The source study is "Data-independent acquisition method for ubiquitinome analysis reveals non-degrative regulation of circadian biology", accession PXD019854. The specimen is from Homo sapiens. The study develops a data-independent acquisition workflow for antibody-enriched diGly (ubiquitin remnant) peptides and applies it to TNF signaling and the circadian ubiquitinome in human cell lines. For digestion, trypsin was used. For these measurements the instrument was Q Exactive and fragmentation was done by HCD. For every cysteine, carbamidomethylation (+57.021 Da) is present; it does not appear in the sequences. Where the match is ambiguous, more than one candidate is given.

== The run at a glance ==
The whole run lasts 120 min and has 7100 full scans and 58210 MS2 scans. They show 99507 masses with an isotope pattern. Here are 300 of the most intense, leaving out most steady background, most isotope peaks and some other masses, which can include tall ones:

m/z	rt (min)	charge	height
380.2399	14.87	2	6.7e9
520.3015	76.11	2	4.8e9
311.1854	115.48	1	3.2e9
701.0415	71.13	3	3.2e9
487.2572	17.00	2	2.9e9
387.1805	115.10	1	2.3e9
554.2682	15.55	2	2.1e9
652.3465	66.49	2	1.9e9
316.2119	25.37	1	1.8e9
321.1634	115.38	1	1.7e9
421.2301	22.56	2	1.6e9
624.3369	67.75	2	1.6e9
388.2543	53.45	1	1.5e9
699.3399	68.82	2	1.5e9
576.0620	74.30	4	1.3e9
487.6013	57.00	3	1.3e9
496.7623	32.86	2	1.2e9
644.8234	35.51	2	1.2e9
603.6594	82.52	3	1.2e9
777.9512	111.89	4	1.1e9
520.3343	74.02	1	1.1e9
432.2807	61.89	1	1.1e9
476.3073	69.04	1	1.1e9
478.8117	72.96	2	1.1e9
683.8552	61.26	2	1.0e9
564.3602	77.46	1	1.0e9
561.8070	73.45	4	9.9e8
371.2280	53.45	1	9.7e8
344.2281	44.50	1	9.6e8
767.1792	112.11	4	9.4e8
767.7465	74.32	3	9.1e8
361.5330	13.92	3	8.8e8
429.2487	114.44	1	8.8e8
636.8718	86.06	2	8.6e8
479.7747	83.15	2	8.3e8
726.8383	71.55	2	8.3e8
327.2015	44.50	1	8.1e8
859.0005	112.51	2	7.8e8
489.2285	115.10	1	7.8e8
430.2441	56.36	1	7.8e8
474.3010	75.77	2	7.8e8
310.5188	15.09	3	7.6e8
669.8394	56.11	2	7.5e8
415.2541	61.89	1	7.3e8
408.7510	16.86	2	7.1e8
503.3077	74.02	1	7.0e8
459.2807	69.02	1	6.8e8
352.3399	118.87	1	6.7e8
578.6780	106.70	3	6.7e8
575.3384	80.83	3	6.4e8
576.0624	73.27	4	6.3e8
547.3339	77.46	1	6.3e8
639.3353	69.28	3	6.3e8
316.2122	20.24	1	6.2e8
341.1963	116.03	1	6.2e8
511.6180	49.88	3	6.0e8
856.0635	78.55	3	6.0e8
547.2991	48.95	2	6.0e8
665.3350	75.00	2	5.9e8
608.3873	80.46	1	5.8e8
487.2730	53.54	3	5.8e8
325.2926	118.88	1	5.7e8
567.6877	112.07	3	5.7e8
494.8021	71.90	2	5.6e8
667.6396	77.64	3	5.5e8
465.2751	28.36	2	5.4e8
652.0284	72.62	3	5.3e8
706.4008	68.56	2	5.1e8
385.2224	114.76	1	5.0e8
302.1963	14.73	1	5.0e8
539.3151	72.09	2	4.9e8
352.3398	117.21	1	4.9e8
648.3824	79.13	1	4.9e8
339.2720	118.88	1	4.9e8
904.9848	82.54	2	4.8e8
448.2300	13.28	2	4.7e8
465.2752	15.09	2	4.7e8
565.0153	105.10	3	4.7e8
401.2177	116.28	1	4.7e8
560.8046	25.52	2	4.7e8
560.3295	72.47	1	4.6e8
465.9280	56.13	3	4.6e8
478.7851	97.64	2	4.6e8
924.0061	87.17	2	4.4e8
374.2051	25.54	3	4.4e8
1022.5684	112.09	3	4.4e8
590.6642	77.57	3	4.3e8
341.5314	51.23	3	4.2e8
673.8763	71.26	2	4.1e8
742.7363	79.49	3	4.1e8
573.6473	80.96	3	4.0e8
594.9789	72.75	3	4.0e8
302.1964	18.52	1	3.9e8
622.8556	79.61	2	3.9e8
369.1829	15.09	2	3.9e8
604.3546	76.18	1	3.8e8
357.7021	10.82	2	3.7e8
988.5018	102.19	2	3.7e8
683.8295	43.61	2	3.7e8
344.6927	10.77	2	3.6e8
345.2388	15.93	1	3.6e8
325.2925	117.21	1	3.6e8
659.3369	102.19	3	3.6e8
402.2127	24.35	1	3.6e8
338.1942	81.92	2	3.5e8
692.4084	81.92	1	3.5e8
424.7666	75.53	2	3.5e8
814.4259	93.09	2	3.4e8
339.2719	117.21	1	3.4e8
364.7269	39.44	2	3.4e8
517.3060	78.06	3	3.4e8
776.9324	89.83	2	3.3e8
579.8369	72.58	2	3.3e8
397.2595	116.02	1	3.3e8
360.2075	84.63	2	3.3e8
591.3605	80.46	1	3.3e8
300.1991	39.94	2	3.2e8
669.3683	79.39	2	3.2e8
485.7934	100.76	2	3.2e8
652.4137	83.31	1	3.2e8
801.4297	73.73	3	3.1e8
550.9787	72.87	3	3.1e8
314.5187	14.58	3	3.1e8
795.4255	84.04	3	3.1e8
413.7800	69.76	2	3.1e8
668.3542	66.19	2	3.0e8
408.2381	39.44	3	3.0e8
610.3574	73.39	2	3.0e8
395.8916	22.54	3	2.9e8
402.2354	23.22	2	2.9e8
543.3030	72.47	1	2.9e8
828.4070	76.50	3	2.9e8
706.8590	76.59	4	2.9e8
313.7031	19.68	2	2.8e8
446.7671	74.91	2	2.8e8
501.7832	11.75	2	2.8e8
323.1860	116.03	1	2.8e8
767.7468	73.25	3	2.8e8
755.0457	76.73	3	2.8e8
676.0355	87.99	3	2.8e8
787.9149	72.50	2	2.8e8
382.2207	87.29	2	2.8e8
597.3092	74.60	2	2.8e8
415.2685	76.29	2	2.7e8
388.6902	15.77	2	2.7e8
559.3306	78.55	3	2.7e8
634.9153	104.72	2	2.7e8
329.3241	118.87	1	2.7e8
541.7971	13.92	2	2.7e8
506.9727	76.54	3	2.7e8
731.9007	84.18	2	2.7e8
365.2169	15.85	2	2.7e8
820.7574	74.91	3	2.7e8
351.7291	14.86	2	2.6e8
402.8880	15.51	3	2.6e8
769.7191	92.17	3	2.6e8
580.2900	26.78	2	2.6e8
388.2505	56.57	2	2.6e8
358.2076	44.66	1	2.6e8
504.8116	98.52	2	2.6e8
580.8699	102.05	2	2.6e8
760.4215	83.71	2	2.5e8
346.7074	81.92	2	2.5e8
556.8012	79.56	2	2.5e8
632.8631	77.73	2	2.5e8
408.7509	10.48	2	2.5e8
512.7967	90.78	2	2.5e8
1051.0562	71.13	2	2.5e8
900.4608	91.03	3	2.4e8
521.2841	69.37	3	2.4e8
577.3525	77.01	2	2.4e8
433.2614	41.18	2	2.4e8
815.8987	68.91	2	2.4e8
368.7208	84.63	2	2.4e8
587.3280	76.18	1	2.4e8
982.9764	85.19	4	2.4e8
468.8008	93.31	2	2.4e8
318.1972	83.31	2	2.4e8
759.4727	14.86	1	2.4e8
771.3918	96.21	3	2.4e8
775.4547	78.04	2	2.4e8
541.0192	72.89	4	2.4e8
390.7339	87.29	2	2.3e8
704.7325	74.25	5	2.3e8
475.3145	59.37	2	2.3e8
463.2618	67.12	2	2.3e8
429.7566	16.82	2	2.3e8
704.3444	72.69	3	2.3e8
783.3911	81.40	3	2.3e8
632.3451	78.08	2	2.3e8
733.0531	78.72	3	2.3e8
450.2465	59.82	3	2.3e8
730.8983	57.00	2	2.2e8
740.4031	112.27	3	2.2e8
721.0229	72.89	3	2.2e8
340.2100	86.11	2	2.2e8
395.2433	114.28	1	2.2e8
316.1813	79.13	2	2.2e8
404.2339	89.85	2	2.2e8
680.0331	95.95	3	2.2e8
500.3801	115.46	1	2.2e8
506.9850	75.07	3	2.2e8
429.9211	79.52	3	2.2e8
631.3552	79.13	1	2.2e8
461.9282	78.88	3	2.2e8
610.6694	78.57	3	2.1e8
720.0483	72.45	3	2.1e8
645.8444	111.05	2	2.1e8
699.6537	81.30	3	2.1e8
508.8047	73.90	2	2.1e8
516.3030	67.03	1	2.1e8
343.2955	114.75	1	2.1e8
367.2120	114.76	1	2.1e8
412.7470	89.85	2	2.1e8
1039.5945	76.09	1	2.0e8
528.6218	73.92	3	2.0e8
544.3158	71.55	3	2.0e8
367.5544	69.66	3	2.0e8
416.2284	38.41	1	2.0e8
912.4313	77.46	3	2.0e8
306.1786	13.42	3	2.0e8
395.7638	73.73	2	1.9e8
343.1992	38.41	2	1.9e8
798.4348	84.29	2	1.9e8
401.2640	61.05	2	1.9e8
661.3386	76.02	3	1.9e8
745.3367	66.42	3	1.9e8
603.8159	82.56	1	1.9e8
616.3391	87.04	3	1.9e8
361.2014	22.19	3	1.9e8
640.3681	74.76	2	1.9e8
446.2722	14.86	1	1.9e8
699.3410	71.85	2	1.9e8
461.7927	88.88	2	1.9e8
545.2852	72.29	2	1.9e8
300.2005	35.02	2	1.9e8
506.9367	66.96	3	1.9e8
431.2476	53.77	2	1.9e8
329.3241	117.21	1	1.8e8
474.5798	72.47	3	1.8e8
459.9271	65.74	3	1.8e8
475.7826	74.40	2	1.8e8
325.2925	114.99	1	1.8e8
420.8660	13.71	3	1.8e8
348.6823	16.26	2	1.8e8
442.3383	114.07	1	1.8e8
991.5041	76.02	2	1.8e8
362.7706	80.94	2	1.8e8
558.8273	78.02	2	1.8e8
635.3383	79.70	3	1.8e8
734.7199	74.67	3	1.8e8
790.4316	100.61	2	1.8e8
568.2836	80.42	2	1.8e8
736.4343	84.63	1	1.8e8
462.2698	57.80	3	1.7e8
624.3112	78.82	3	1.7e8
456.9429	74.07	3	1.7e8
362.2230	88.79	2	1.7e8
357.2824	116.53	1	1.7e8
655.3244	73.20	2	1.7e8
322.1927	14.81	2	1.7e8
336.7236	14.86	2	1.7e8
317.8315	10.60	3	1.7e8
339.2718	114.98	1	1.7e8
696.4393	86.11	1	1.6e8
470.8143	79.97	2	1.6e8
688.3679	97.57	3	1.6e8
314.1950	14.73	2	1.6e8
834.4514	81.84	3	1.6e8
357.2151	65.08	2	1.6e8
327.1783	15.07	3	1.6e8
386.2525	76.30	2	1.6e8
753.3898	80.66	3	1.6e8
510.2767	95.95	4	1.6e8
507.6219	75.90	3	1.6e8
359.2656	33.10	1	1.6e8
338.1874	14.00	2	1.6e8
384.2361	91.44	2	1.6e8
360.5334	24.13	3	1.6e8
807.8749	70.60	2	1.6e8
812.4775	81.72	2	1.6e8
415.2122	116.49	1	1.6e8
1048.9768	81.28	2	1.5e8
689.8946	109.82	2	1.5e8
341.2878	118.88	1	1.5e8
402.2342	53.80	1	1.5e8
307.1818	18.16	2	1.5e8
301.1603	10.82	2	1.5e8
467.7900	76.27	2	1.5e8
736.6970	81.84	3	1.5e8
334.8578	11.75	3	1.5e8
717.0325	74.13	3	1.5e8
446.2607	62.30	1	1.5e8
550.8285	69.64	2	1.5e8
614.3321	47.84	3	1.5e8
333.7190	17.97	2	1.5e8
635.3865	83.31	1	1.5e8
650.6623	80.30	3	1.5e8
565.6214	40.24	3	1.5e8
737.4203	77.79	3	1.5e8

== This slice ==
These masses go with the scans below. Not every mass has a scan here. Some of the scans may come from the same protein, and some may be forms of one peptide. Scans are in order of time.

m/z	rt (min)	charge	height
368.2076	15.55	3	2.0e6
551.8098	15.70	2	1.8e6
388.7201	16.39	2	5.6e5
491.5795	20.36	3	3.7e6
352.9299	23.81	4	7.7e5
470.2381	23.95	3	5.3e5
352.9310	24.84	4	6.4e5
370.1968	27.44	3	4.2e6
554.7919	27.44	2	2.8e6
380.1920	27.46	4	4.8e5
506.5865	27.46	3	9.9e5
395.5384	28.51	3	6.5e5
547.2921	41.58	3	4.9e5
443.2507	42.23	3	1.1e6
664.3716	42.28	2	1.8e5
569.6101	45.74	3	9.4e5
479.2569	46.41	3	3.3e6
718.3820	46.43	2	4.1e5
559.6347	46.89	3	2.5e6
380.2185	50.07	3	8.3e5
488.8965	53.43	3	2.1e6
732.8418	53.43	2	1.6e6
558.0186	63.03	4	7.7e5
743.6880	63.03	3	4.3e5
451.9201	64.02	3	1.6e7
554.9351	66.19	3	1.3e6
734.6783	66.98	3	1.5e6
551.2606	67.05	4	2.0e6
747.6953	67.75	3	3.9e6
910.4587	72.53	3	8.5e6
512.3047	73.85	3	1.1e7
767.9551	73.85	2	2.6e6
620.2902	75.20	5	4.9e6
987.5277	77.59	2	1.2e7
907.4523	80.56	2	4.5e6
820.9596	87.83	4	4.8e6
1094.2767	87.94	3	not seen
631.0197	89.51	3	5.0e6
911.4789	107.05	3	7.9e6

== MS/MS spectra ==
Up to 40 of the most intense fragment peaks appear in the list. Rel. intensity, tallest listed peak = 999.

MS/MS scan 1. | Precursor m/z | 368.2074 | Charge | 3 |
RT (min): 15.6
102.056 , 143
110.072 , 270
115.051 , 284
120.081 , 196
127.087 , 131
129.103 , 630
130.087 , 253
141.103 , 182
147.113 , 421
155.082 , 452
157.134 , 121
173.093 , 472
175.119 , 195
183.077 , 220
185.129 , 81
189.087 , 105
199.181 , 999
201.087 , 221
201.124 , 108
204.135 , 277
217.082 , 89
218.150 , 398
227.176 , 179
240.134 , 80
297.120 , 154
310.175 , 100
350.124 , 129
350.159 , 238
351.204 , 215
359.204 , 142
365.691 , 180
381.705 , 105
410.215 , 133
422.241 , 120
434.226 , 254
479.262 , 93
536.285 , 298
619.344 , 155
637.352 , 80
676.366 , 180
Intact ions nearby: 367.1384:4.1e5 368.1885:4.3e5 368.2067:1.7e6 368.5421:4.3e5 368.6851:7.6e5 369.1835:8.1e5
What it could be:
1. LIAEK[GG]SEAK (prob. 99%)
Assignments:
102.056,immonium E
129.103,y1-H2O+
130.087,y1-NH3+
147.113,y1+
199.181,a2+
201.124,y2-NH3+
218.150,y2+
227.176,b2+
434.226,y4+
676.366,y5+

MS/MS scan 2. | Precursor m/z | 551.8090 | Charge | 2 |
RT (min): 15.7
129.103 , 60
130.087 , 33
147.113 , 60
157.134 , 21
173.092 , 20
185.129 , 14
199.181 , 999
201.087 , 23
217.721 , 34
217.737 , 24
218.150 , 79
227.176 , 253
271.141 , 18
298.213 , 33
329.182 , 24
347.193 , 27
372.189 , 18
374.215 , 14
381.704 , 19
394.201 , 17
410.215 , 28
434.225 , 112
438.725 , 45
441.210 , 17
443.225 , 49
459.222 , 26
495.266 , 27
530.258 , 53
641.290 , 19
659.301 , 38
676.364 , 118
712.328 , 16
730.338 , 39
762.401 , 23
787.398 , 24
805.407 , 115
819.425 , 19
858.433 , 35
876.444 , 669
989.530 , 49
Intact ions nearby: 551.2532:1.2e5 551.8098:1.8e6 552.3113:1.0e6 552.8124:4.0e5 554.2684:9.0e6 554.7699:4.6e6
The same neutral mass as scan 1, at another charge and at about the same time. The peaks in common include scan 1's b2+, y1+, y2+, y4+ and y5+.
What it could be:
1. LIAEK[GG]SEAK (prob. 99%)
Assignments:
129.103,y1-H2O+
130.087,y1-NH3+
147.113,y1+
157.134,internal IA-CO
173.092,internal AE-CO
185.129,internal IA
199.181,a2+
201.087,internal AE
218.150,y2+
227.176,b2+
298.213,b3+
329.182,y3-H2O+
347.193,y3+
372.189,internal EK[GG]
394.201,y6-H2O++
434.225,y4+
438.725,y7++
441.210,internal EK[GG]S-H2O
443.225,internal AEK[GG]
459.222,internal EK[GG]S
495.266,y8++
530.258,internal AEK[GG]S
676.364,y5+
787.398,y6-H2O+
805.407,y6+
858.433,y7-H2O+
876.444,y7+
989.530,y8+

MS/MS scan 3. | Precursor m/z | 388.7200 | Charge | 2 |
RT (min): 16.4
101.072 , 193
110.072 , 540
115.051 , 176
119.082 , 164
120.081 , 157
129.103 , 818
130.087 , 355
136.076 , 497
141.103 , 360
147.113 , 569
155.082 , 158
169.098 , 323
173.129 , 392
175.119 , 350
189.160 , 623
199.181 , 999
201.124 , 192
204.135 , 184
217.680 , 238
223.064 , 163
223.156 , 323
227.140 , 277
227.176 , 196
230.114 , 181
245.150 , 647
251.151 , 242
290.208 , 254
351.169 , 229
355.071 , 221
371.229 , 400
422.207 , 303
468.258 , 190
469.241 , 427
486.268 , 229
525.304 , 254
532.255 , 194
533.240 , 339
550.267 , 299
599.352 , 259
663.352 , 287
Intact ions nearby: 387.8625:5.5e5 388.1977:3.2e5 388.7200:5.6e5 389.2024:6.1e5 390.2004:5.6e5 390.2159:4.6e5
What it could be:
1. ILQAM[Oxidation]GK (prob. 99%)
Assignments:
101.072,immonium Q
129.103,y1-H2O+
130.087,y1-NH3+
147.113,y1+
199.181,a2+
204.135,y2+
227.176,b2+
351.169,y3+
422.207,y4+
486.268,y5-CH4SO+
533.240,y5-NH3+
550.267,y5+
599.352,y6-CH4SO+
663.352,y6+

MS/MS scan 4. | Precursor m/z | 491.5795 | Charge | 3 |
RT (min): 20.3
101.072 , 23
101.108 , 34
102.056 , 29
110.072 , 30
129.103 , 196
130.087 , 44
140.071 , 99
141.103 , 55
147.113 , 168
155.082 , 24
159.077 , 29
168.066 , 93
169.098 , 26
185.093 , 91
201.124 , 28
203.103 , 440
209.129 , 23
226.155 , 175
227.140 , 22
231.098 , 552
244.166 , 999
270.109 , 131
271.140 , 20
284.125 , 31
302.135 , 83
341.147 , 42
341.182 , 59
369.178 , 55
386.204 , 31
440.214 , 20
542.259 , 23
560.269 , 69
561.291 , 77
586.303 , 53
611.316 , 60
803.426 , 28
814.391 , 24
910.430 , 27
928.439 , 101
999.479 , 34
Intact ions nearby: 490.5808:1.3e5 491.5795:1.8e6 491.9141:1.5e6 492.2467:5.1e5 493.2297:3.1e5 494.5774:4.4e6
What it could be:
1. TEAPGDVK[GG]TTDPK (prob. 99%)
Assignments:
101.108,immonium K
102.056,immonium E
129.103,y1-H2O+
130.087,y1-NH3+
141.103,internal AP-CO
147.113,y1+
155.082,internal PG
169.098,internal AP
203.103,a2+
226.155,y2-H2O+
227.140,y2-NH3+
231.098,b2+
244.166,y2+
270.109,internal PGD
284.125,b3-H2O+
302.135,b3+
341.147,internal APGD
341.182,y3-H2O+
369.178,internal PGDV
560.269,internal K[GG]TTD
561.291,y5+
586.303,y10++
611.316,internal PGDVK[GG]
803.426,y6+

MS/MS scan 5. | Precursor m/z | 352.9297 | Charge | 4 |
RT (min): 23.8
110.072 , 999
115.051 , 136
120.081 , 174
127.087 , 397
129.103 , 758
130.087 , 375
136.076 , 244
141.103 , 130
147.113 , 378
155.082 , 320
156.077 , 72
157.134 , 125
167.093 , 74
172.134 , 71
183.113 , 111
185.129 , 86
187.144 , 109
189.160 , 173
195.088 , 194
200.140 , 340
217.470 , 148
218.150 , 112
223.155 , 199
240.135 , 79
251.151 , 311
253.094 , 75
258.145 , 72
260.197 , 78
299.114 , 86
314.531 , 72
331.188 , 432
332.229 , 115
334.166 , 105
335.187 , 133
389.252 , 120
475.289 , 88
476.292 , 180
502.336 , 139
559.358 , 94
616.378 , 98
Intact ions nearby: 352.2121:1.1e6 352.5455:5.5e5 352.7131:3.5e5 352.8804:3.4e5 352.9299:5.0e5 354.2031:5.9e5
What it could be:
1. KEIHDHMEQLK with an M+1 precursor (prob. 40%)
2. EKEKDGTTDSGIK with an M+1 precursor (prob. 10%)
The evidence is split between these peptides.
Assignments for the first candidate:
110.072,immonium H
129.103,y1-H2O+
130.087,y1-NH3+
147.113,y1+
240.135,b2-H2O+
258.145,b2+
260.197,y2+

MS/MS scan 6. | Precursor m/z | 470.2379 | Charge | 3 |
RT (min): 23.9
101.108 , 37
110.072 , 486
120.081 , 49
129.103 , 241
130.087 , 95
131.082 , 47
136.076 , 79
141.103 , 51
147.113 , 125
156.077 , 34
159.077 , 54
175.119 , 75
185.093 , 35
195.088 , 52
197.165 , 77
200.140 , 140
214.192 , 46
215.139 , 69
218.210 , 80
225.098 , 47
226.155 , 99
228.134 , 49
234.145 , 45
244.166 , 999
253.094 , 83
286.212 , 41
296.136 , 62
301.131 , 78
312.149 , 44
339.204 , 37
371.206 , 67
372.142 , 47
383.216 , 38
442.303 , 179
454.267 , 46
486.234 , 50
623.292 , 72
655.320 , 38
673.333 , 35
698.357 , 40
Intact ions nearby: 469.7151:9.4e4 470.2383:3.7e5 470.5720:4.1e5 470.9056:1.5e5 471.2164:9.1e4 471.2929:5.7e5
What it could be:
1. TGHYTLIHDHSK (prob. 99%)
Assignments:
101.108,immonium K
110.072,immonium H
129.103,y1-H2O+
130.087,y1-NH3+
131.082,a2+
136.076,immonium Y
147.113,y1+
159.077,b2+
234.145,y2+
296.136,b3+
312.149,y5++
371.206,y3+
486.234,y4+
623.292,y5+
655.320,b6-H2O+
673.333,b6+

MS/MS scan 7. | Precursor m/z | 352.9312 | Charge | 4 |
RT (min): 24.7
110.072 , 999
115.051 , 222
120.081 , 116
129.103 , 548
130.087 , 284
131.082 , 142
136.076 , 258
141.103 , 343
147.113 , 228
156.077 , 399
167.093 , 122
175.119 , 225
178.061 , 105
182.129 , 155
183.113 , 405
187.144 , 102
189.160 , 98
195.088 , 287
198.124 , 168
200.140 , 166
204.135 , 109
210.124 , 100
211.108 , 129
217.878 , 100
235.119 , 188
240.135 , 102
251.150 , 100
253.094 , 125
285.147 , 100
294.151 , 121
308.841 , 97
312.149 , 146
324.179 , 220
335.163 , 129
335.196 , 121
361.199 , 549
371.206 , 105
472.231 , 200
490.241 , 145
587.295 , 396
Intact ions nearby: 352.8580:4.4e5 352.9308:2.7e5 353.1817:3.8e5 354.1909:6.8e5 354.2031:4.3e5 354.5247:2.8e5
The same neutral mass as scan 6, at another charge. Shared peaks include that scan's y1+, y3+ and y5++.
What it could be:
1. TGHYTLIHDHSK (prob. 90%)
Assignments:
110.072,immonium H
129.103,y1-H2O+
130.087,y1-NH3+
131.082,a2+
136.076,immonium Y
147.113,y1+
312.149,y5++
371.206,y3+

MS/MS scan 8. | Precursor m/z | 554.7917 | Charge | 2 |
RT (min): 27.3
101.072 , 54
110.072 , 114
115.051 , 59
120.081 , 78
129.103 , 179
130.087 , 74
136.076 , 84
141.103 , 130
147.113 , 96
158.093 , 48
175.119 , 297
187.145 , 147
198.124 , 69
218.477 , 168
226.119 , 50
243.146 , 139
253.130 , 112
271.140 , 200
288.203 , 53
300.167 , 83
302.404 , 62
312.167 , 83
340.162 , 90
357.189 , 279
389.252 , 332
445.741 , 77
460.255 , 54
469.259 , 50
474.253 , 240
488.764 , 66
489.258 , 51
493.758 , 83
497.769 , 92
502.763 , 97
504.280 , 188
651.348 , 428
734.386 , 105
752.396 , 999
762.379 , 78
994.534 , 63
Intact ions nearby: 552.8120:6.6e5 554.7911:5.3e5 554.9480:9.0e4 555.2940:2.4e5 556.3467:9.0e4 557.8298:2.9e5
What it could be:
1. NK[GG]TFDTLR (prob. 99%)
Assignments:
120.081,immonium F
158.093,y1-NH3+
175.119,y1+
288.203,y2+
340.162,b2-NH3+
357.189,b2+
389.252,y3+
488.764,y7-H2O++
489.258,y7-NH3++
497.769,y7++
504.280,y4+
651.348,y5+
734.386,y6-H2O+
752.396,y6+
994.534,y7+

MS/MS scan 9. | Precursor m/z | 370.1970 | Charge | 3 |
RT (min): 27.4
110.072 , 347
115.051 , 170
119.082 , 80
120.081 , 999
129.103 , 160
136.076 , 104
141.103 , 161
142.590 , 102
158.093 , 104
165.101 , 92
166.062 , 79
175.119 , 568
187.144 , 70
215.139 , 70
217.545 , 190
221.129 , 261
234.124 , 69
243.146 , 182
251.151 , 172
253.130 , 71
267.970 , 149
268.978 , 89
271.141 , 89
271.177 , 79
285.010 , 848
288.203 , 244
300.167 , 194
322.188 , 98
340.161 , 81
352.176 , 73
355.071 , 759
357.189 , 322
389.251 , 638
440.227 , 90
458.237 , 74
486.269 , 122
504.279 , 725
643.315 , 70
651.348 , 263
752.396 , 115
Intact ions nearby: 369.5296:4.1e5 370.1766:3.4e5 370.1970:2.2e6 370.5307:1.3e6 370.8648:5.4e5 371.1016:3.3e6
Same neutral mass as scan 8, in a different charge state and at about the same time. The peaks in common include that scan's b2+, y1+, y2+, y3+, y4+, y5+ and y6+.
What it could be:
1. NK[GG]TFDTLR (prob. 99%)
Assignments:
120.081,immonium F
158.093,y1-NH3+
175.119,y1+
187.144,internal TL-CO
215.139,internal TL
271.177,y2-NH3+
288.203,y2+
340.161,b2-NH3+
357.189,b2+
389.251,y3+
440.227,b3-H2O+
458.237,b3+
486.269,y4-H2O+
504.279,y4+
651.348,y5+
752.396,y6+

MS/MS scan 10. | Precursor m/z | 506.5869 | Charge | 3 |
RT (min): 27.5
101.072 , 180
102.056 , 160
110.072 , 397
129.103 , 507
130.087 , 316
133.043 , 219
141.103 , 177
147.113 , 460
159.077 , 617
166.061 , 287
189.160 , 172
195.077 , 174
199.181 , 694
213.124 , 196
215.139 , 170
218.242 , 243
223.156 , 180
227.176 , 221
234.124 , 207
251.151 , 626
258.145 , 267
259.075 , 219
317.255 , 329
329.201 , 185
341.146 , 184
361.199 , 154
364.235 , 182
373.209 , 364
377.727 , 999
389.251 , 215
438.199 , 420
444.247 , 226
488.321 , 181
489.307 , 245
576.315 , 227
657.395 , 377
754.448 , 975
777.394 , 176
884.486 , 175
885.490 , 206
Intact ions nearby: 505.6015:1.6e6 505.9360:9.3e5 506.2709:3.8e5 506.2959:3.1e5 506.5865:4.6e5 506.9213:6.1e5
What it could be:
1. IHLETM[Oxidation]CEVK[GG]K (prob. 99%)
Assignments:
102.056,immonium E
110.072,immonium H
129.103,y1-H2O+
130.087,y1-NH3+
133.043,immonium C(cam)
147.113,y1+
223.156,a2+
251.151,b2+
364.235,b3+
389.251,y2+
488.321,y3+
576.315,b5-H2O+
777.394,y5+

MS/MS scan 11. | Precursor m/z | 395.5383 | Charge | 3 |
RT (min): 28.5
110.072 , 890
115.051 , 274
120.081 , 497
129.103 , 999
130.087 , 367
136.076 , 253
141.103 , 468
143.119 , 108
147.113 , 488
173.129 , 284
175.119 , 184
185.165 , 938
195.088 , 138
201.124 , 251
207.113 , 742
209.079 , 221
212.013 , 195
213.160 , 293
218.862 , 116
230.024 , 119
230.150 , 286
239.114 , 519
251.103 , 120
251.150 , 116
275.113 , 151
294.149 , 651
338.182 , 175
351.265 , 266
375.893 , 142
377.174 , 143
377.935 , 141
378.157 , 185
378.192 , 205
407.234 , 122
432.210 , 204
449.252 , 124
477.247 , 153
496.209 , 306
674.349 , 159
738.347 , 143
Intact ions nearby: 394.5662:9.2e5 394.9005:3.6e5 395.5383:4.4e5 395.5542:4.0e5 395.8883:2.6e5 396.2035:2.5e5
What it could be:
1. VLSFK[GG]SDM[Oxidation]K (prob. 85%)
Assignments:
120.081,immonium F
129.103,y1-H2O+
130.087,y1-NH3+
147.113,y1+
185.165,a2+
213.160,b2+
230.150,y2-CH4SO+
294.149,y2+
432.210,y4-CH4SO+
477.247,internal SFK[GG]
496.209,y4+
674.349,y5-CH4SO+
738.347,y5+

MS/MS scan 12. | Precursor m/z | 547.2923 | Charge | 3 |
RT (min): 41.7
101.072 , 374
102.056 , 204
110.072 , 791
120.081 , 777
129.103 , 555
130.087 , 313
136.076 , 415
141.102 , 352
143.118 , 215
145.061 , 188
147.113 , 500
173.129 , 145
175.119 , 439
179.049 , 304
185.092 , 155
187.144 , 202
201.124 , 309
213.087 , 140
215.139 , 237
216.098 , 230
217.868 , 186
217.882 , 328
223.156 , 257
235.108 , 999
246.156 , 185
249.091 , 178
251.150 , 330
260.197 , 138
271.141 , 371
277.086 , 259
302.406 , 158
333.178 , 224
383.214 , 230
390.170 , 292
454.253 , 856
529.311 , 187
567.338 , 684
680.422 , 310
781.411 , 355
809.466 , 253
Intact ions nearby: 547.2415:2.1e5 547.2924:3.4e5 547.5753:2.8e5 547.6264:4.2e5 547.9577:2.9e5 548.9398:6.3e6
What it could be:
1. M[Oxidation]EIAK[GG]QELIAHAR (prob. 99%)
Assignments:
101.072,immonium Q
102.056,immonium E
110.072,immonium H
175.119,y1+
213.087,b2-CH4SO+
246.156,y2+
249.091,a2+
277.086,b2+
383.214,y3+
390.170,b3+
454.253,y4+
567.338,y5+
680.422,y6+
809.466,y7+

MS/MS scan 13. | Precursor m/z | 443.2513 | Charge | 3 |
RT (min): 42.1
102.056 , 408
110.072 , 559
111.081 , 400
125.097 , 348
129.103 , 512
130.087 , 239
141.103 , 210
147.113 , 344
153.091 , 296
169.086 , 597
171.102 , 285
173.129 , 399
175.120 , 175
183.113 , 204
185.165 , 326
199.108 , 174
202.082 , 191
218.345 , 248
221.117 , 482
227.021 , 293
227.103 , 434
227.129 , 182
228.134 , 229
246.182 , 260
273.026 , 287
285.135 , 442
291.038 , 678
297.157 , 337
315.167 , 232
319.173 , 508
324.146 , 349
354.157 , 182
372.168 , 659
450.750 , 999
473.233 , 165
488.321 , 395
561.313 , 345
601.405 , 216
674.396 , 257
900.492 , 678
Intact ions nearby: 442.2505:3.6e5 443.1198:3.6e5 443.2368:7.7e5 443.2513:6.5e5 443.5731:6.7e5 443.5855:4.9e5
What it could be:
1. INSLPEIK[GG]GSR (prob. 99%)
Assignments:
102.056,immonium E
175.120,y1+
228.134,b2+
297.157,b3-H2O+
315.167,b3+
319.173,y3+
450.750,y7++
561.313,y4+
674.396,y5+
900.492,y7+

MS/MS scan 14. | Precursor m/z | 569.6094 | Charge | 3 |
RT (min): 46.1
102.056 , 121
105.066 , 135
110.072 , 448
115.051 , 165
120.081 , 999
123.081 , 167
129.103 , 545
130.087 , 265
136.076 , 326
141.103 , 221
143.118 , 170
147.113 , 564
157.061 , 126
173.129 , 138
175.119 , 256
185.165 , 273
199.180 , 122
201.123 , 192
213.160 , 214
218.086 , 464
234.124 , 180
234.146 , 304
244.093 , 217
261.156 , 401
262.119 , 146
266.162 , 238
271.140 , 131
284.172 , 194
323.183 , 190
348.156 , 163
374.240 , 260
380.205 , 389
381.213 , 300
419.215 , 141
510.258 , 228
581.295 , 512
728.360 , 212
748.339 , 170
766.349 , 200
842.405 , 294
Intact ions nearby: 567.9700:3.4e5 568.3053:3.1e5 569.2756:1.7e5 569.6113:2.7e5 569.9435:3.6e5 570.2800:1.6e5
What it could be:
1. K[GG]HPDSSVNFAEFSK (prob. 99%)
Assignments:
102.056,immonium E
110.072,immonium H
120.081,immonium F
129.103,y1-H2O+
130.087,y1-NH3+
147.113,y1+
234.124,internal NF-CO
234.146,y2+
262.119,internal NF
348.156,internal FAE
380.205,b2+
381.213,y3+
510.258,y4+
581.295,y5+
728.360,y6+
748.339,b6-H2O+
766.349,b6+
842.405,y7+

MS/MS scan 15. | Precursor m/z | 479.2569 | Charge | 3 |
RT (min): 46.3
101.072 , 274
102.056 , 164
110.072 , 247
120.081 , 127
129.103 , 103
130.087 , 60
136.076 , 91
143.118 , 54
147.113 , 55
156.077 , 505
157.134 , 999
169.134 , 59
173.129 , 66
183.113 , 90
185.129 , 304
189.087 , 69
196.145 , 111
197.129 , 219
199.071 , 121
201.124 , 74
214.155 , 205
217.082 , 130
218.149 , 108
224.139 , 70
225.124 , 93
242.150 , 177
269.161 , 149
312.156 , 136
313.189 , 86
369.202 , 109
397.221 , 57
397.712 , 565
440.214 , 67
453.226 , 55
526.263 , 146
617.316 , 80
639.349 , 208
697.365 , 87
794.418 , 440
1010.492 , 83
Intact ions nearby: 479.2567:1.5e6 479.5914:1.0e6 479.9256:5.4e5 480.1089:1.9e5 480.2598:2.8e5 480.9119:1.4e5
What it could be:
1. ALQLSEPGK[GG]EIH (prob. 99%)
Assignments:
101.072,immonium Q
102.056,immonium E
110.072,immonium H
156.077,y1+
157.134,a2+
173.129,internal LS-CO
183.113,internal LS-H2O
185.129,b2+
189.087,internal SE-CO
199.071,internal SE-H2O
201.124,internal LS
214.155,internal LQ-CO
217.082,internal SE
242.150,internal LQ
269.161,y2+
313.189,b3+
397.221,internal PGK[GG]
397.712,y6++
453.226,y7-H2O++
526.263,internal EPGK[GG]
617.316,y10-H2O++
639.349,internal PGK[GG]EI
697.365,y5+
794.418,y6+
1010.492,y8+

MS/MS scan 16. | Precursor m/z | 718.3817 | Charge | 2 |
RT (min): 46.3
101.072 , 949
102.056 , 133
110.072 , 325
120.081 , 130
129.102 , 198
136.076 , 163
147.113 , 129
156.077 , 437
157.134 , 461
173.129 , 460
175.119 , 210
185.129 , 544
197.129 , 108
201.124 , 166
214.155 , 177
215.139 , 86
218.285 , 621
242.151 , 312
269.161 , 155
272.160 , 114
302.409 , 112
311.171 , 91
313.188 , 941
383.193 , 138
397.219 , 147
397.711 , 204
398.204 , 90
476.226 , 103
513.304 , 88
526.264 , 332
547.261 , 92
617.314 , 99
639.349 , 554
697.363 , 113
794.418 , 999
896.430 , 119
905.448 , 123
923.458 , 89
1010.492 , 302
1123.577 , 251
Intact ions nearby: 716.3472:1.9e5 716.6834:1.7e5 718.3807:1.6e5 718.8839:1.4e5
Same neutral mass as scan 15, at another charge and at about the same time. Shared peaks include scan 15's b2+, b3+, y1+, y2+, y5+, y6+, y6++ and y8+.
What it could be:
1. ALQLSEPGK[GG]EIH (prob. 99%)
Assignments:
101.072,immonium Q
102.056,immonium E
110.072,immonium H
156.077,y1+
157.134,a2+
173.129,internal LS-CO
185.129,b2+
201.124,internal LS
214.155,internal LQ-CO
242.151,internal LQ
269.161,y2+
313.188,b3+
397.219,internal PGK[GG]
397.711,y6++
398.204,y3+
513.304,b5+
526.264,internal EPGK[GG]
617.314,y10-H2O++
639.349,internal PGK[GG]EI
697.363,y5+
794.418,y6+
905.448,y7-H2O+
923.458,y7+
1010.492,y8+
1123.577,y9+

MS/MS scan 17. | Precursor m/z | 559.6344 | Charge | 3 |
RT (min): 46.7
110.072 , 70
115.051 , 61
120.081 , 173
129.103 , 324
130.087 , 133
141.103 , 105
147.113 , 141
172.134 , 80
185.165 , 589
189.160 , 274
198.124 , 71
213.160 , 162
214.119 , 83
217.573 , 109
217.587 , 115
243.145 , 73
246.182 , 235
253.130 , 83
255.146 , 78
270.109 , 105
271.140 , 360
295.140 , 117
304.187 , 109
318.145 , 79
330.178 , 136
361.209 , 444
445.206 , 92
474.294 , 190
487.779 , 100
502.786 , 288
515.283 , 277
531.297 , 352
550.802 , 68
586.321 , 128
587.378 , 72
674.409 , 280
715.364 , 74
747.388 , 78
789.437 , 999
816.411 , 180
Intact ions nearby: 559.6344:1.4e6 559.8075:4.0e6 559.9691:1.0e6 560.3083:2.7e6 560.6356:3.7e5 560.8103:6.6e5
What it could be:
1. IVSTFAK[GG]TEAPGDVK (prob. 99%)
Assignments:
120.081,immonium F
129.103,y1-H2O+
130.087,y1-NH3+
147.113,y1+
185.165,a2+
213.160,b2+
246.182,y2+
270.109,internal PGD
361.209,y3+
515.283,y5+
586.321,y6+
715.364,y7+
816.411,y8+

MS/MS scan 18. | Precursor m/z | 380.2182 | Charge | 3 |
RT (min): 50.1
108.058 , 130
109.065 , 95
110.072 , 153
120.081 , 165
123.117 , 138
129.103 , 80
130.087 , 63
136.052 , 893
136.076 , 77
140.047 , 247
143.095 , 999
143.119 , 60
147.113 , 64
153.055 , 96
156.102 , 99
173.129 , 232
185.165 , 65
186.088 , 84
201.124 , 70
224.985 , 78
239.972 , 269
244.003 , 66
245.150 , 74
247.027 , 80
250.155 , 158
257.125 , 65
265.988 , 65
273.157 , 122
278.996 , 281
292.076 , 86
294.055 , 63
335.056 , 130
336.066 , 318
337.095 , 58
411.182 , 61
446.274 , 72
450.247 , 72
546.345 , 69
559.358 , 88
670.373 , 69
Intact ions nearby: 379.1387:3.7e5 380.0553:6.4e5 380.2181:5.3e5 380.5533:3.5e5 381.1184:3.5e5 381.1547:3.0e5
What it could be:
1. LGGAAVLCHIK (prob. 60%)
Assignments:
110.072,immonium H
129.103,y1-H2O+
130.087,y1-NH3+
143.119,a2+
147.113,y1+
670.373,y5+

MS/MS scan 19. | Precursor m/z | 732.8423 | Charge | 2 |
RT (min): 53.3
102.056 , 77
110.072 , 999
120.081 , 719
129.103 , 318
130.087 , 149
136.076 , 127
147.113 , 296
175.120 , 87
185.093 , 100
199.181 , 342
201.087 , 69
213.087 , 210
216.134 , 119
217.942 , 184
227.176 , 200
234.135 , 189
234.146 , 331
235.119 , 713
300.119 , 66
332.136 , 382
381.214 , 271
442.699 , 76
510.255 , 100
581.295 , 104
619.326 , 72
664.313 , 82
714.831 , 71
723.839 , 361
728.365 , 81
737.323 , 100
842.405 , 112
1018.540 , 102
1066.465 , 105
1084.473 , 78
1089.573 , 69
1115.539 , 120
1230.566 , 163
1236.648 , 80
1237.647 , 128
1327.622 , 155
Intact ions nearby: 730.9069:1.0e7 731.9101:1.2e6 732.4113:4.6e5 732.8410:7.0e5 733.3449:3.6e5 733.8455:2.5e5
Compared with scan 14, this peptide measures about 242.14 Da lighter. Shared peaks include that scan's y1+, y2+, y3+, y4+, y5+, y6+ and y7+.
What it could be:
1. HPDSSVNFAEFSK (prob. 99%)
Assignments:
102.056,immonium E
110.072,immonium H
120.081,immonium F
129.103,y1-H2O+
130.087,y1-NH3+
147.113,y1+
185.093,internal PD-CO
201.087,internal AE
213.087,internal PD
216.134,y2-H2O+
234.146,y2+
235.119,b2+
300.119,internal PDS
332.136,b3-H2O+
381.214,y3+
442.699,b8++
510.255,y4+
581.295,y5+
664.313,y12++
723.839,prec-H2O++
728.365,y6+
737.323,b7+
842.405,y7+
1066.465,b10-H2O+
1084.473,b10+
1115.539,y10+
1230.566,y11+
1327.622,y12+

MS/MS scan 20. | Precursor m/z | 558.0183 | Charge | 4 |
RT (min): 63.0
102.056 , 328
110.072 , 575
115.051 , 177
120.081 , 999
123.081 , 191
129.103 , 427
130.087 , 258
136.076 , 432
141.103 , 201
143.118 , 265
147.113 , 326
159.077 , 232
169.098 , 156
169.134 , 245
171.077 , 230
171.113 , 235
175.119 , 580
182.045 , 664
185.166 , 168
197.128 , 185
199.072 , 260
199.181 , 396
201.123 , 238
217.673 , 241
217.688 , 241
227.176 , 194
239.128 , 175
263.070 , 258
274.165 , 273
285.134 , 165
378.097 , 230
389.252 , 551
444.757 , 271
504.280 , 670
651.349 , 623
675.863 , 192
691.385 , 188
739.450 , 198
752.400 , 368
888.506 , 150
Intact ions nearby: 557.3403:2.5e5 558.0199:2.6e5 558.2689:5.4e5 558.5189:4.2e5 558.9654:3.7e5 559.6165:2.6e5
Compared with scan 9, the neutral mass is about 1120.47 Da heavier. The peaks in common include scan 9's y1+, y3+, y4+, y5+ and y6+.
What it could be:
1. DM[Oxidation]DATSELK[GG]NK[GG]TFDTLR (prob. 85%)
Assignments:
102.056,immonium E
120.081,immonium F
175.119,y1+
199.072,b2-CH4SO+
263.070,b2+
378.097,b3+
389.252,y3+
504.280,y4+
651.349,y5+
675.863,y9++
752.400,y6+

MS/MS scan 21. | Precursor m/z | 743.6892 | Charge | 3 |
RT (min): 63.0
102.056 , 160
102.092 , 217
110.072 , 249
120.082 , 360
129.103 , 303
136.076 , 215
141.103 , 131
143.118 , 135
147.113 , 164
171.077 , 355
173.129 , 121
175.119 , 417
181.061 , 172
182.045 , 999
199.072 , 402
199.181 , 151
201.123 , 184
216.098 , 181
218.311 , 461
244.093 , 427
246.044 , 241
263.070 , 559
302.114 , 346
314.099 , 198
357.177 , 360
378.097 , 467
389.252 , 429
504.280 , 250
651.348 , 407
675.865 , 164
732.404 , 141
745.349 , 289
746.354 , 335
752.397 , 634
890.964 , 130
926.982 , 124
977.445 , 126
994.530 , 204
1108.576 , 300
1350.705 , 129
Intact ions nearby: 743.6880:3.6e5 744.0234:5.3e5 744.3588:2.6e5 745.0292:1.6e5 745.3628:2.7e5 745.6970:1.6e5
The same neutral mass as scan 20, at another charge and at about the same time. The peaks in common include scan 20's b2+, b3+, y1+, y3+, y4+, y5+, y6+ and y9++.
What it could be:
1. DM[Oxidation]DATSELK[GG]NK[GG]TFDTLR (prob. 90%)
Assignments:
102.056,immonium E
120.082,immonium F
175.119,y1+
199.072,b2-CH4SO+
263.070,b2+
314.099,b3-CH4SO+
378.097,b3+
389.252,y3+
504.280,y4+
651.348,y5+
675.865,y9++
732.404,y10++
752.397,y6+
890.964,y13++
994.530,y7+
1108.576,y8+
1350.705,y9+

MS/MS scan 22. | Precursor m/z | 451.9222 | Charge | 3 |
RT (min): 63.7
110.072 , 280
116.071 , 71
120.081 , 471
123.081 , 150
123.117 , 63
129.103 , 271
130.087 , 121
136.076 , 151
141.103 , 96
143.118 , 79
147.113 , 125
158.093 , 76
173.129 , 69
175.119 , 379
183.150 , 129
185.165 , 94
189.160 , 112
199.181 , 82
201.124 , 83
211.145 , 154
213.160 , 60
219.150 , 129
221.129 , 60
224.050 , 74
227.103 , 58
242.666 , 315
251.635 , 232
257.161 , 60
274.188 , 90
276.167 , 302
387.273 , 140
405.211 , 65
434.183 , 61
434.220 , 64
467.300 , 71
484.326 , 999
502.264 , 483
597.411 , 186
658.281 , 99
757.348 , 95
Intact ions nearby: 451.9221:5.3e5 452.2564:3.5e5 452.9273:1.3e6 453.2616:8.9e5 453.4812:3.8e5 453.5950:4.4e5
What it could be:
1. DK[GG]NDAVLPLVR (prob. 99%)
Assignments:
158.093,y1-NH3+
175.119,y1+
242.666,y4++
257.161,y2-NH3+
274.188,y2+
387.273,y3+
467.300,y4-NH3+
484.326,y4+
597.411,y5+
658.281,b5+
757.348,b6+

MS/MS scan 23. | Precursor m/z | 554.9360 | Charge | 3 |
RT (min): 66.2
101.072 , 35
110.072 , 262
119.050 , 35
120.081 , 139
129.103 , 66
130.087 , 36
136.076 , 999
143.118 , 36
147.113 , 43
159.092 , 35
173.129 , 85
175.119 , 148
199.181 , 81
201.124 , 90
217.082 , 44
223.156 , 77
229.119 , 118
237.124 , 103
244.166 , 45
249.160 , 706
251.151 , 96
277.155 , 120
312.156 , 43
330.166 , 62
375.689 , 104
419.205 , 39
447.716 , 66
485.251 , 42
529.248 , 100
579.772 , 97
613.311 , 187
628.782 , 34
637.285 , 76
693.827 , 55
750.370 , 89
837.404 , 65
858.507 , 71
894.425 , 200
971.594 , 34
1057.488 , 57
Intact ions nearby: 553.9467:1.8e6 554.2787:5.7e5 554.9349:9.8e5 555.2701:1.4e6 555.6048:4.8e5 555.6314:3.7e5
What it could be:
1. YIIDTYGSHGAFYR (prob. 99%)
Assignments:
110.072,immonium H
120.081,immonium F
136.076,immonium Y
175.119,y1+
201.124,internal ID-CO
217.082,internal DT
229.119,internal ID
249.160,a2+
277.155,b2+
312.156,internal IDT-H2O
330.166,internal IDT
375.689,y6++
419.205,y7++
447.716,y8++
485.251,y3+
529.248,y9++
579.772,y10++
613.311,y5+
637.285,y11++
693.827,y12++
750.370,y6+
837.404,y7+
894.425,y8+
1057.488,y9+

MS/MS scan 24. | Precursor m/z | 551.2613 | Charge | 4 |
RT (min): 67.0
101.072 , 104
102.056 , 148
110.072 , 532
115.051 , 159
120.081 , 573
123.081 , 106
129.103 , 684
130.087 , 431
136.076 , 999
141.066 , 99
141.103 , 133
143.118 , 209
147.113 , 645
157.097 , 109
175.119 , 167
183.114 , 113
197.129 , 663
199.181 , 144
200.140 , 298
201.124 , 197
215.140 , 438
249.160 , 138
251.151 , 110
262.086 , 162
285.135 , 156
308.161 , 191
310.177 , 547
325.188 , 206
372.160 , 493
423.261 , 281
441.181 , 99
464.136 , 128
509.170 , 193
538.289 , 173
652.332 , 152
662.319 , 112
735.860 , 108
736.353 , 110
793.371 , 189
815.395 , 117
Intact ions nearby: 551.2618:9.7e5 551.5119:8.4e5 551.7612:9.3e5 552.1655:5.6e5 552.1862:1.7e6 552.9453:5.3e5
What it could be:
1. ELM[Oxidation]NLDFHEK[GG]YNDLYK (prob. 99%)
Assignments:
102.056,a1+
110.072,immonium H
120.081,immonium F
129.103,y1-H2O+
130.087,y1-NH3+
136.076,immonium Y
147.113,y1+
215.140,a2+
262.086,internal M[Oxidation]N
285.135,internal FH
310.177,y2+
372.160,b3-H2O+
423.261,y3+
538.289,y4+
652.332,y5+
662.319,y9++
735.860,y10++
793.371,y11++
815.395,y6+

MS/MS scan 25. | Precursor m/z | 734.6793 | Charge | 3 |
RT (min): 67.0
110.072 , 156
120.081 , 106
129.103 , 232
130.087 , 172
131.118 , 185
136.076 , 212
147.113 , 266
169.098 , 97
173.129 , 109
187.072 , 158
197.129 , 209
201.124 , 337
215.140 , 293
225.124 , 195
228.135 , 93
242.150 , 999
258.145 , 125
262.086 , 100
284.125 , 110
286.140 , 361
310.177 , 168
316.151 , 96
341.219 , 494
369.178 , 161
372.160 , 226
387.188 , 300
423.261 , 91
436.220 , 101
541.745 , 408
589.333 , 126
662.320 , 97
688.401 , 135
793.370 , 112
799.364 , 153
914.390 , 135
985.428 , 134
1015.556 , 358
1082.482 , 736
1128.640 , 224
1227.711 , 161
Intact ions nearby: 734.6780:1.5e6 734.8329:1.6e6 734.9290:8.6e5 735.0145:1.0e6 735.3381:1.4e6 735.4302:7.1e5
The same neutral mass as scan 24, in a different charge state and at about the same time. Shared peaks include that scan's y1+, y2+, y3+, y9++ and y11++.
What it could be:
1. ELM[Oxidation]NLDFHEK[GG]YNDLYK (prob. 90%)
Assignments:
110.072,immonium H
120.081,immonium F
129.103,y1-H2O+
130.087,y1-NH3+
136.076,immonium Y
147.113,y1+
215.140,a2+
225.124,b2-H2O+
310.177,y2+
372.160,b3-H2O+
423.261,y3+
662.320,y9++
793.370,y11++

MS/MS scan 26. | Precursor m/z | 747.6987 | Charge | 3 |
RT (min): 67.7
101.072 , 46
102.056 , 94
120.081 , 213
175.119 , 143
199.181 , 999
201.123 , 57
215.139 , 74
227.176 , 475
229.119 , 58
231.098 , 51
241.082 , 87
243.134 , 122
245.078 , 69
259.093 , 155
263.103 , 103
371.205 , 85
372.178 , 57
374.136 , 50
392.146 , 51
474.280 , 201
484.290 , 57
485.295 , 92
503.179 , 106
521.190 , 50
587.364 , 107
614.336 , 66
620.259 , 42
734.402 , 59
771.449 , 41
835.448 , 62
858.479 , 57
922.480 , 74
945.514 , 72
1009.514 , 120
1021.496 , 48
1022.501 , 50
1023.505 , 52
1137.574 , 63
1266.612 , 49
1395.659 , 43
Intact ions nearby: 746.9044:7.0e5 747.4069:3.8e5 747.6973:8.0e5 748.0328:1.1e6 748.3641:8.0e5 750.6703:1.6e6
What it could be:
1. ILEEFDVEEQSSTM[Oxidation]LGK[GG]R (prob. 99%)
Assignments:
101.072,immonium Q
102.056,immonium E
120.081,immonium F
175.119,y1+
199.181,a2+
201.123,internal VE-CO
215.139,internal LE-CO
227.176,b2+
229.119,internal VE
231.098,internal EE-CO
241.082,internal EE-H2O
243.134,internal LE
259.093,internal EE
263.103,internal FD
372.178,internal LEE
374.136,internal EFD-H2O
392.146,internal EFD
474.280,y3+
521.190,internal EEFD
587.364,y4+
734.402,y5+
771.449,y6-CH4SO+
835.448,y6+
858.479,y7-CH4SO+
922.480,y7+
945.514,y8-CH4SO+
1009.514,y8+
1137.574,y9+
1266.612,y10+
1395.659,y11+

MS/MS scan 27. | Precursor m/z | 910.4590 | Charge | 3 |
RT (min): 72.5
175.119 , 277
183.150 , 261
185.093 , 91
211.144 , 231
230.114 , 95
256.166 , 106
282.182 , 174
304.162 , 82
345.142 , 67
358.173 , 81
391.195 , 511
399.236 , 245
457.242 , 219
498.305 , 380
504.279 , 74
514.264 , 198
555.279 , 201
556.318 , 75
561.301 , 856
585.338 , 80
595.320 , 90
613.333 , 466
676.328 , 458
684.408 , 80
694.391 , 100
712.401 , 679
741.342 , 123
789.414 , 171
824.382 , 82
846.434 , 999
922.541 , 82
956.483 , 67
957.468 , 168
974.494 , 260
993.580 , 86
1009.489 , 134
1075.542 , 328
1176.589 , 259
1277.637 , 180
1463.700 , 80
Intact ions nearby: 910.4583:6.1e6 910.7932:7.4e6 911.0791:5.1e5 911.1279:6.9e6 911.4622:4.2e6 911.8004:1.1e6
What it could be:
1. VDK[GG]GVVPLAGTDGETTTQGLDGLSER (prob. 99%)
Assignments:
175.119,y1+
183.150,internal PL-CO
211.144,internal PL
230.114,internal TQ
256.166,internal GVV
282.182,internal PLA
304.162,y2+
345.142,internal AGTD
358.173,internal DK[GG]
391.195,y3+
399.236,internal K[GG]GV
457.242,b3+
498.305,internal K[GG]GVV
504.279,y4+
514.264,b4+
555.279,internal PLAGTD
561.301,y5+
585.338,a5+
595.320,b5-H2O+
613.333,b5+
676.328,y6+
684.408,a6+
694.391,b6-H2O+
712.401,b6+
789.414,y7+
846.434,y8+
922.541,b8+
956.483,y9-H2O+
957.468,y9-NH3+
974.494,y9+
993.580,b9+
1009.489,y20++
1075.542,y10+
1176.589,y11+
1277.637,y12+
1463.700,y14+

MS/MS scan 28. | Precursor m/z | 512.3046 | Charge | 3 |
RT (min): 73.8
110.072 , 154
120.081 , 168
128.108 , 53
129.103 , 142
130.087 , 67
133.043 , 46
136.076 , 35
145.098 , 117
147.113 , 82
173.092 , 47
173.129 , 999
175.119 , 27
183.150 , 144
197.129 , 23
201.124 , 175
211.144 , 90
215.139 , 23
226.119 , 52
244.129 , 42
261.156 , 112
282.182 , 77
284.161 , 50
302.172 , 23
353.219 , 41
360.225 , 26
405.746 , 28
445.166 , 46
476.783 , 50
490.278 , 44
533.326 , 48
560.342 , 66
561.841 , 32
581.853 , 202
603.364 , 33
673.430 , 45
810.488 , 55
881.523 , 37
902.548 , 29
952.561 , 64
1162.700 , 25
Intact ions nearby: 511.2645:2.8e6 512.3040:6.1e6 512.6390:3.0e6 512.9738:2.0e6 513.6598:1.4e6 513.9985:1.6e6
What it could be:
1. SITAPLAAHISLVNK (prob. 99%)
Assignments:
110.072,immonium H
129.103,y1-H2O+
130.087,y1-NH3+
145.098,internal TA-CO
147.113,y1+
173.092,internal TA
173.129,a2+
183.150,internal PL-CO
197.129,internal IT-H2O
201.124,b2+
211.144,internal PL
215.139,internal IT
244.129,y2-NH3+
261.156,y2+
282.182,internal APL
284.161,b3-H2O+
302.172,b3+
353.219,internal APLA
360.225,y3+
405.746,y7++
476.783,y9++
490.278,internal PLAAH
533.326,y10++
560.342,y5+
581.853,y11++
603.364,internal PLAAHI
673.430,y6+
810.488,y7+
881.523,y8+
952.561,y9+
1162.700,y11+

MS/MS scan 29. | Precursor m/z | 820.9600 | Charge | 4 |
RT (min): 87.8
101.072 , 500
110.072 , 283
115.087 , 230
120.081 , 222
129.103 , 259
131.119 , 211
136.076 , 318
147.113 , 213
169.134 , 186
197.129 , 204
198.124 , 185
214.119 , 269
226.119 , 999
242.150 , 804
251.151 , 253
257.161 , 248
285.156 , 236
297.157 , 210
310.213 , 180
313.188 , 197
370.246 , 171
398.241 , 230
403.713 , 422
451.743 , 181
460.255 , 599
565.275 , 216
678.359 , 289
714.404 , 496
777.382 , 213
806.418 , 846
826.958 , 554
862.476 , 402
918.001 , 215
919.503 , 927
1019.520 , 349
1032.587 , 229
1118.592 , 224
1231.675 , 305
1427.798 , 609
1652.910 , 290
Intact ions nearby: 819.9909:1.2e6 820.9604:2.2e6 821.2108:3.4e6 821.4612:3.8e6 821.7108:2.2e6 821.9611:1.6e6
What it could be:
1. LHQGELQLLAGGVLQAPQPVLVK[GG]ECELVK (prob. 99%)
Assignments:
101.072,immonium Q
110.072,immonium H
129.103,y1-H2O+
147.113,y1+
169.134,internal PV-CO
197.129,internal PV
198.124,internal PQ-CO
214.119,internal GGV
226.119,internal PQ
242.150,internal LQ
251.151,b2+
285.156,internal AGGV
297.157,internal QAP
310.213,internal PVL
313.188,internal LQA
398.241,internal GVLQ
403.713,b7++
451.743,b8-NH3++
460.255,b8++
565.275,b5+
678.359,b6+
714.404,y11++
777.382,y6+
806.418,b7+
826.958,y13++
862.476,y14++
918.001,y15-NH3++
919.503,b8+
1019.520,y7+
1032.587,b9+
1118.592,y8+
1231.675,y9+
1427.798,y11+
1652.910,y13+

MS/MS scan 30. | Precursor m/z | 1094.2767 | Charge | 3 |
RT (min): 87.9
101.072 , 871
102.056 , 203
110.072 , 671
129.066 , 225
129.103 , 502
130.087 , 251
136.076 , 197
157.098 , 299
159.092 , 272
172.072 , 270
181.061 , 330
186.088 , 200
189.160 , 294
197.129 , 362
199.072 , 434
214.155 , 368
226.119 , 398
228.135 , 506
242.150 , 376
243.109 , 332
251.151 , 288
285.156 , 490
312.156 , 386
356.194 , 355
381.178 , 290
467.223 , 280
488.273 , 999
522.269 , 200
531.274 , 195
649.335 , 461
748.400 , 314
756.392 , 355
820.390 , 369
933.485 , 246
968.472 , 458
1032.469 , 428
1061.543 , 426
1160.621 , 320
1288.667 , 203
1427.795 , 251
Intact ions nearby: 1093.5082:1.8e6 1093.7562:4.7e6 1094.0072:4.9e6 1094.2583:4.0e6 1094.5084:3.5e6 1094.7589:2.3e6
What it could be:
1. LHQGELQLLAGGVLQAPQPVLVKECELVK[GG] (prob. 60%)
Assignments:
101.072,immonium Q
102.056,immonium E
110.072,immonium H
251.151,b2+
1160.621,b11+
1427.795,y11+

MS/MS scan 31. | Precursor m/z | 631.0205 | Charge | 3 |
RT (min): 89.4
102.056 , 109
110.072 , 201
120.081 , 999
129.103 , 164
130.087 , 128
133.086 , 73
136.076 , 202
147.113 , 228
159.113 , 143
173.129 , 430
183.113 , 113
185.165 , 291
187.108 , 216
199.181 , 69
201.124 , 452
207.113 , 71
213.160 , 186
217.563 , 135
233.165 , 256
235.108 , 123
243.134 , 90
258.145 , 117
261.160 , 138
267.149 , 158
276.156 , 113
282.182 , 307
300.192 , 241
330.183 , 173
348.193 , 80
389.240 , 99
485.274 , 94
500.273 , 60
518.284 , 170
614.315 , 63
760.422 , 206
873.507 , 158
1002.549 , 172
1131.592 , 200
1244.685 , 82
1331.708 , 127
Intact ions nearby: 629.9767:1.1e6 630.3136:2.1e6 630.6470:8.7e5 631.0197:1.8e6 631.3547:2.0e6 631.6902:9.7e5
What it could be:
1. ISVIFSLEELK[GG]EIEK (prob. 99%)
Assignments:
102.056,immonium E
120.081,immonium F
129.103,y1-H2O+
130.087,y1-NH3+
147.113,y1+
159.113,internal SV-CO
173.129,a2+
183.113,b2-H2O+
185.165,internal VI-CO
187.108,internal SV
201.124,b2+
207.113,internal FS-CO
213.160,internal VI
233.165,internal IF-CO
235.108,internal FS
243.134,internal LE
258.145,y2-H2O+
261.160,internal IF
276.156,y2+
282.182,b3-H2O+
300.192,b3+
330.183,internal IFS-H2O
348.193,internal IFS
389.240,y3+
485.274,internal ELK[GG]
500.273,y4-H2O+
518.284,y4+
614.315,internal EELK[GG]
760.422,y5+
873.507,y6+
1002.549,y7+
1131.592,y8+
1244.685,y9+
1331.708,y10+

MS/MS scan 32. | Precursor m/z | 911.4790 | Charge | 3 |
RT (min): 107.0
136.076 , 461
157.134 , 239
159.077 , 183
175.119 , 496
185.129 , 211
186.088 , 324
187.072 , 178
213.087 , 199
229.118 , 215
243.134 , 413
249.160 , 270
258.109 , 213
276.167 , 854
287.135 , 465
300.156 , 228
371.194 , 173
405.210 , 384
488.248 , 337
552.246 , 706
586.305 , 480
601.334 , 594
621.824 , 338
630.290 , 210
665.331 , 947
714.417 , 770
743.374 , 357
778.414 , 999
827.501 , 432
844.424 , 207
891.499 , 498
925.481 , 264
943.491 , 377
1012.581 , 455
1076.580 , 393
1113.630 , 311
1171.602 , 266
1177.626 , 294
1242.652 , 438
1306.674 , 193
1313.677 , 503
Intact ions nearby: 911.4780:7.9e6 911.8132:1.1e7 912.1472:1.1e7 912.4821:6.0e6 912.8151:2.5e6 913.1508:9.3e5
What it could be:
1. LYDTHITVLDAALETGQLIIM[Oxidation]ETR (prob. 99%)
Assignments:
136.076,immonium Y
157.134,internal AL-CO
159.077,internal TG
175.119,y1+
185.129,internal AL
186.088,internal GQ
187.072,internal DA
229.118,internal LD
243.134,internal LE
249.160,a2+
258.109,internal DAA
276.167,y2+
287.135,internal TGQ
300.156,internal LDA
371.194,internal LDAA
405.210,y3+
488.248,y4-CH4SO+
552.246,y4+
586.305,b10++
601.334,y5-CH4SO+
621.824,b11++
630.290,b5+
665.331,y5+
714.417,y6-CH4SO+
743.374,b6+
778.414,y6+
827.501,y7-CH4SO+
844.424,b7+
891.499,y7+
925.481,b8-H2O+
943.491,b8+
1012.581,y9-CH4SO+
1076.580,y9+
1113.630,y10-CH4SO+
1171.602,b10+
1177.626,y10+
1306.674,y11+
1313.677,b12+

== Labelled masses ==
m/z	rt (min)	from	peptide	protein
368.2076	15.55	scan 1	LIAEK[GG]SEAK	PYROXD1
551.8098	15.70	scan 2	LIAEK[GG]SEAK	PYROXD1
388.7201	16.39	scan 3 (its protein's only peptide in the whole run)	ILQAM[Oxidation]GK	AJUBA (rests on one peptide)
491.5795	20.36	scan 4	TEAPGDVK[GG]TTDPK	CLSTN2
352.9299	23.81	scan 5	KEIHDHMEQLK with an M+1 precursor (only a guess)	-
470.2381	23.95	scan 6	TGHYTLIHDHSK	OGFOD1
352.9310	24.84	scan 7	TGHYTLIHDHSK	OGFOD1
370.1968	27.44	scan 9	NK[GG]TFDTLR	MMGT1
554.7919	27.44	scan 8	NK[GG]TFDTLR	MMGT1
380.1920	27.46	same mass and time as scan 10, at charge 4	IHLETM[Oxidation]CEVK[GG]K	PYROXD1
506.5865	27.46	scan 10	IHLETM[Oxidation]CEVK[GG]K	PYROXD1
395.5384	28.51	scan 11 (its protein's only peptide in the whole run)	VLSFK[GG]SDM[Oxidation]K	OSGIN2 (rests on one peptide)
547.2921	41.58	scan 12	M[Oxidation]EIAK[GG]QELIAHAR	TUBGCP6
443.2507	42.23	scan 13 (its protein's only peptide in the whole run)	INSLPEIK[GG]GSR	RNF139 (rests on one peptide)
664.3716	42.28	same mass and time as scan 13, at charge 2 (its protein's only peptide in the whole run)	INSLPEIK[GG]GSR	RNF139 (rests on one peptide)
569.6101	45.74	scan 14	K[GG]HPDSSVNFAEFSK	HMGB2
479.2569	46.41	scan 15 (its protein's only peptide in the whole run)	ALQLSEPGK[GG]EIH	TMEM126A (rests on one peptide)
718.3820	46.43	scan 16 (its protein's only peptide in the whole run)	ALQLSEPGK[GG]EIH	TMEM126A (rests on one peptide)
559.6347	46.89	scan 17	IVSTFAK[GG]TEAPGDVK	CLSTN2
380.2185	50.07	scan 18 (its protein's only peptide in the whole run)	LGGAAVLCHIK (uncertain)	PHLPP1, if the peptide is right (rests on one peptide)
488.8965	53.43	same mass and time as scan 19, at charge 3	HPDSSVNFAEFSK	HMGB2
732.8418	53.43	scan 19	HPDSSVNFAEFSK	HMGB2
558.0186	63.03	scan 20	DM[Oxidation]DATSELK[GG]NK[GG]TFDTLR	MMGT1
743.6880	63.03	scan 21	DM[Oxidation]DATSELK[GG]NK[GG]TFDTLR	MMGT1
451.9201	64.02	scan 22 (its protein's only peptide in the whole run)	DK[GG]NDAVLPLVR	RASA2 (rests on one peptide)
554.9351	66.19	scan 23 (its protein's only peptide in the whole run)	YIIDTYGSHGAFYR	MANEAL (rests on one peptide)
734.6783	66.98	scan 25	ELM[Oxidation]NLDFHEK[GG]YNDLYK	OGFOD1
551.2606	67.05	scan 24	ELM[Oxidation]NLDFHEK[GG]YNDLYK	OGFOD1
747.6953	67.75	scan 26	ILEEFDVEEQSSTM[Oxidation]LGK[GG]R	PYROXD1
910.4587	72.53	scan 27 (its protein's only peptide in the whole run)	VDK[GG]GVVPLAGTDGETTTQGLDGLSER	ALDOC (rests on one peptide)
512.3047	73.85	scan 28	SITAPLAAHISLVNK	TUBGCP6
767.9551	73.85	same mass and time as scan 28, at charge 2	SITAPLAAHISLVNK	TUBGCP6
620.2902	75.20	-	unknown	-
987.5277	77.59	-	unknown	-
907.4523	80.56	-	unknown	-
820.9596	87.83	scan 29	LHQGELQLLAGGVLQAPQPVLVK[GG]ECELVK	TUBGCP6
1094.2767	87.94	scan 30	LHQGELQLLAGGVLQAPQPVLVKECELVK[GG] (uncertain)	TUBGCP6, if the peptide is right
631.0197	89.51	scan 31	ISVIFSLEELK[GG]EIEK	TUBGCP6
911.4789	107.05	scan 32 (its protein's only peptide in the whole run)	LYDTHITVLDAALETGQLIIM[Oxidation]ETR	USP11 (rests on one peptide)

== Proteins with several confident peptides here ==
- Scans 1, 2, 10 and 26: 3 peptides of Pyridine nucleotide-disulfide oxidoreductase domain-containing protein 1 (PYROXD1, Q8WU10). These scans cover residues 59-76, 197-205 and 255-265 of its 500 residues.
- Scans 4 and 17: 2 peptides of Calsyntenin-2 (CLSTN2, Q9H4D0). These scans cover residues 664-683 of its 955 residues.
- Scans 6, 7, 24 and 25: 2 peptides of Prolyl 3-hydroxylase OGFOD1 (OGFOD1, Q8N543). These scans cover residues 82-97 and 444-455 of its 542 residues.
- Scans 8, 9, 20 and 21: 2 peptides of ER membrane protein complex subunit 5 (MMGT1, Q8N4V1). These scans cover residues 69-85 of its 131 residues.
- Scans 12, 28, 29 and 31: 4 peptides of Gamma-tubulin complex component 6 (TUBGCP6, Q96RT7). These scans cover residues 326-354, 624-638, 665-677 and 1487-1501 of its 1819 residues. Scan 30 may belong here too.
- Scans 14 and 19: 2 peptides of High mobility group protein B2 (HMGB2, P26583). These scans cover residues 30-43 of its 209 residues.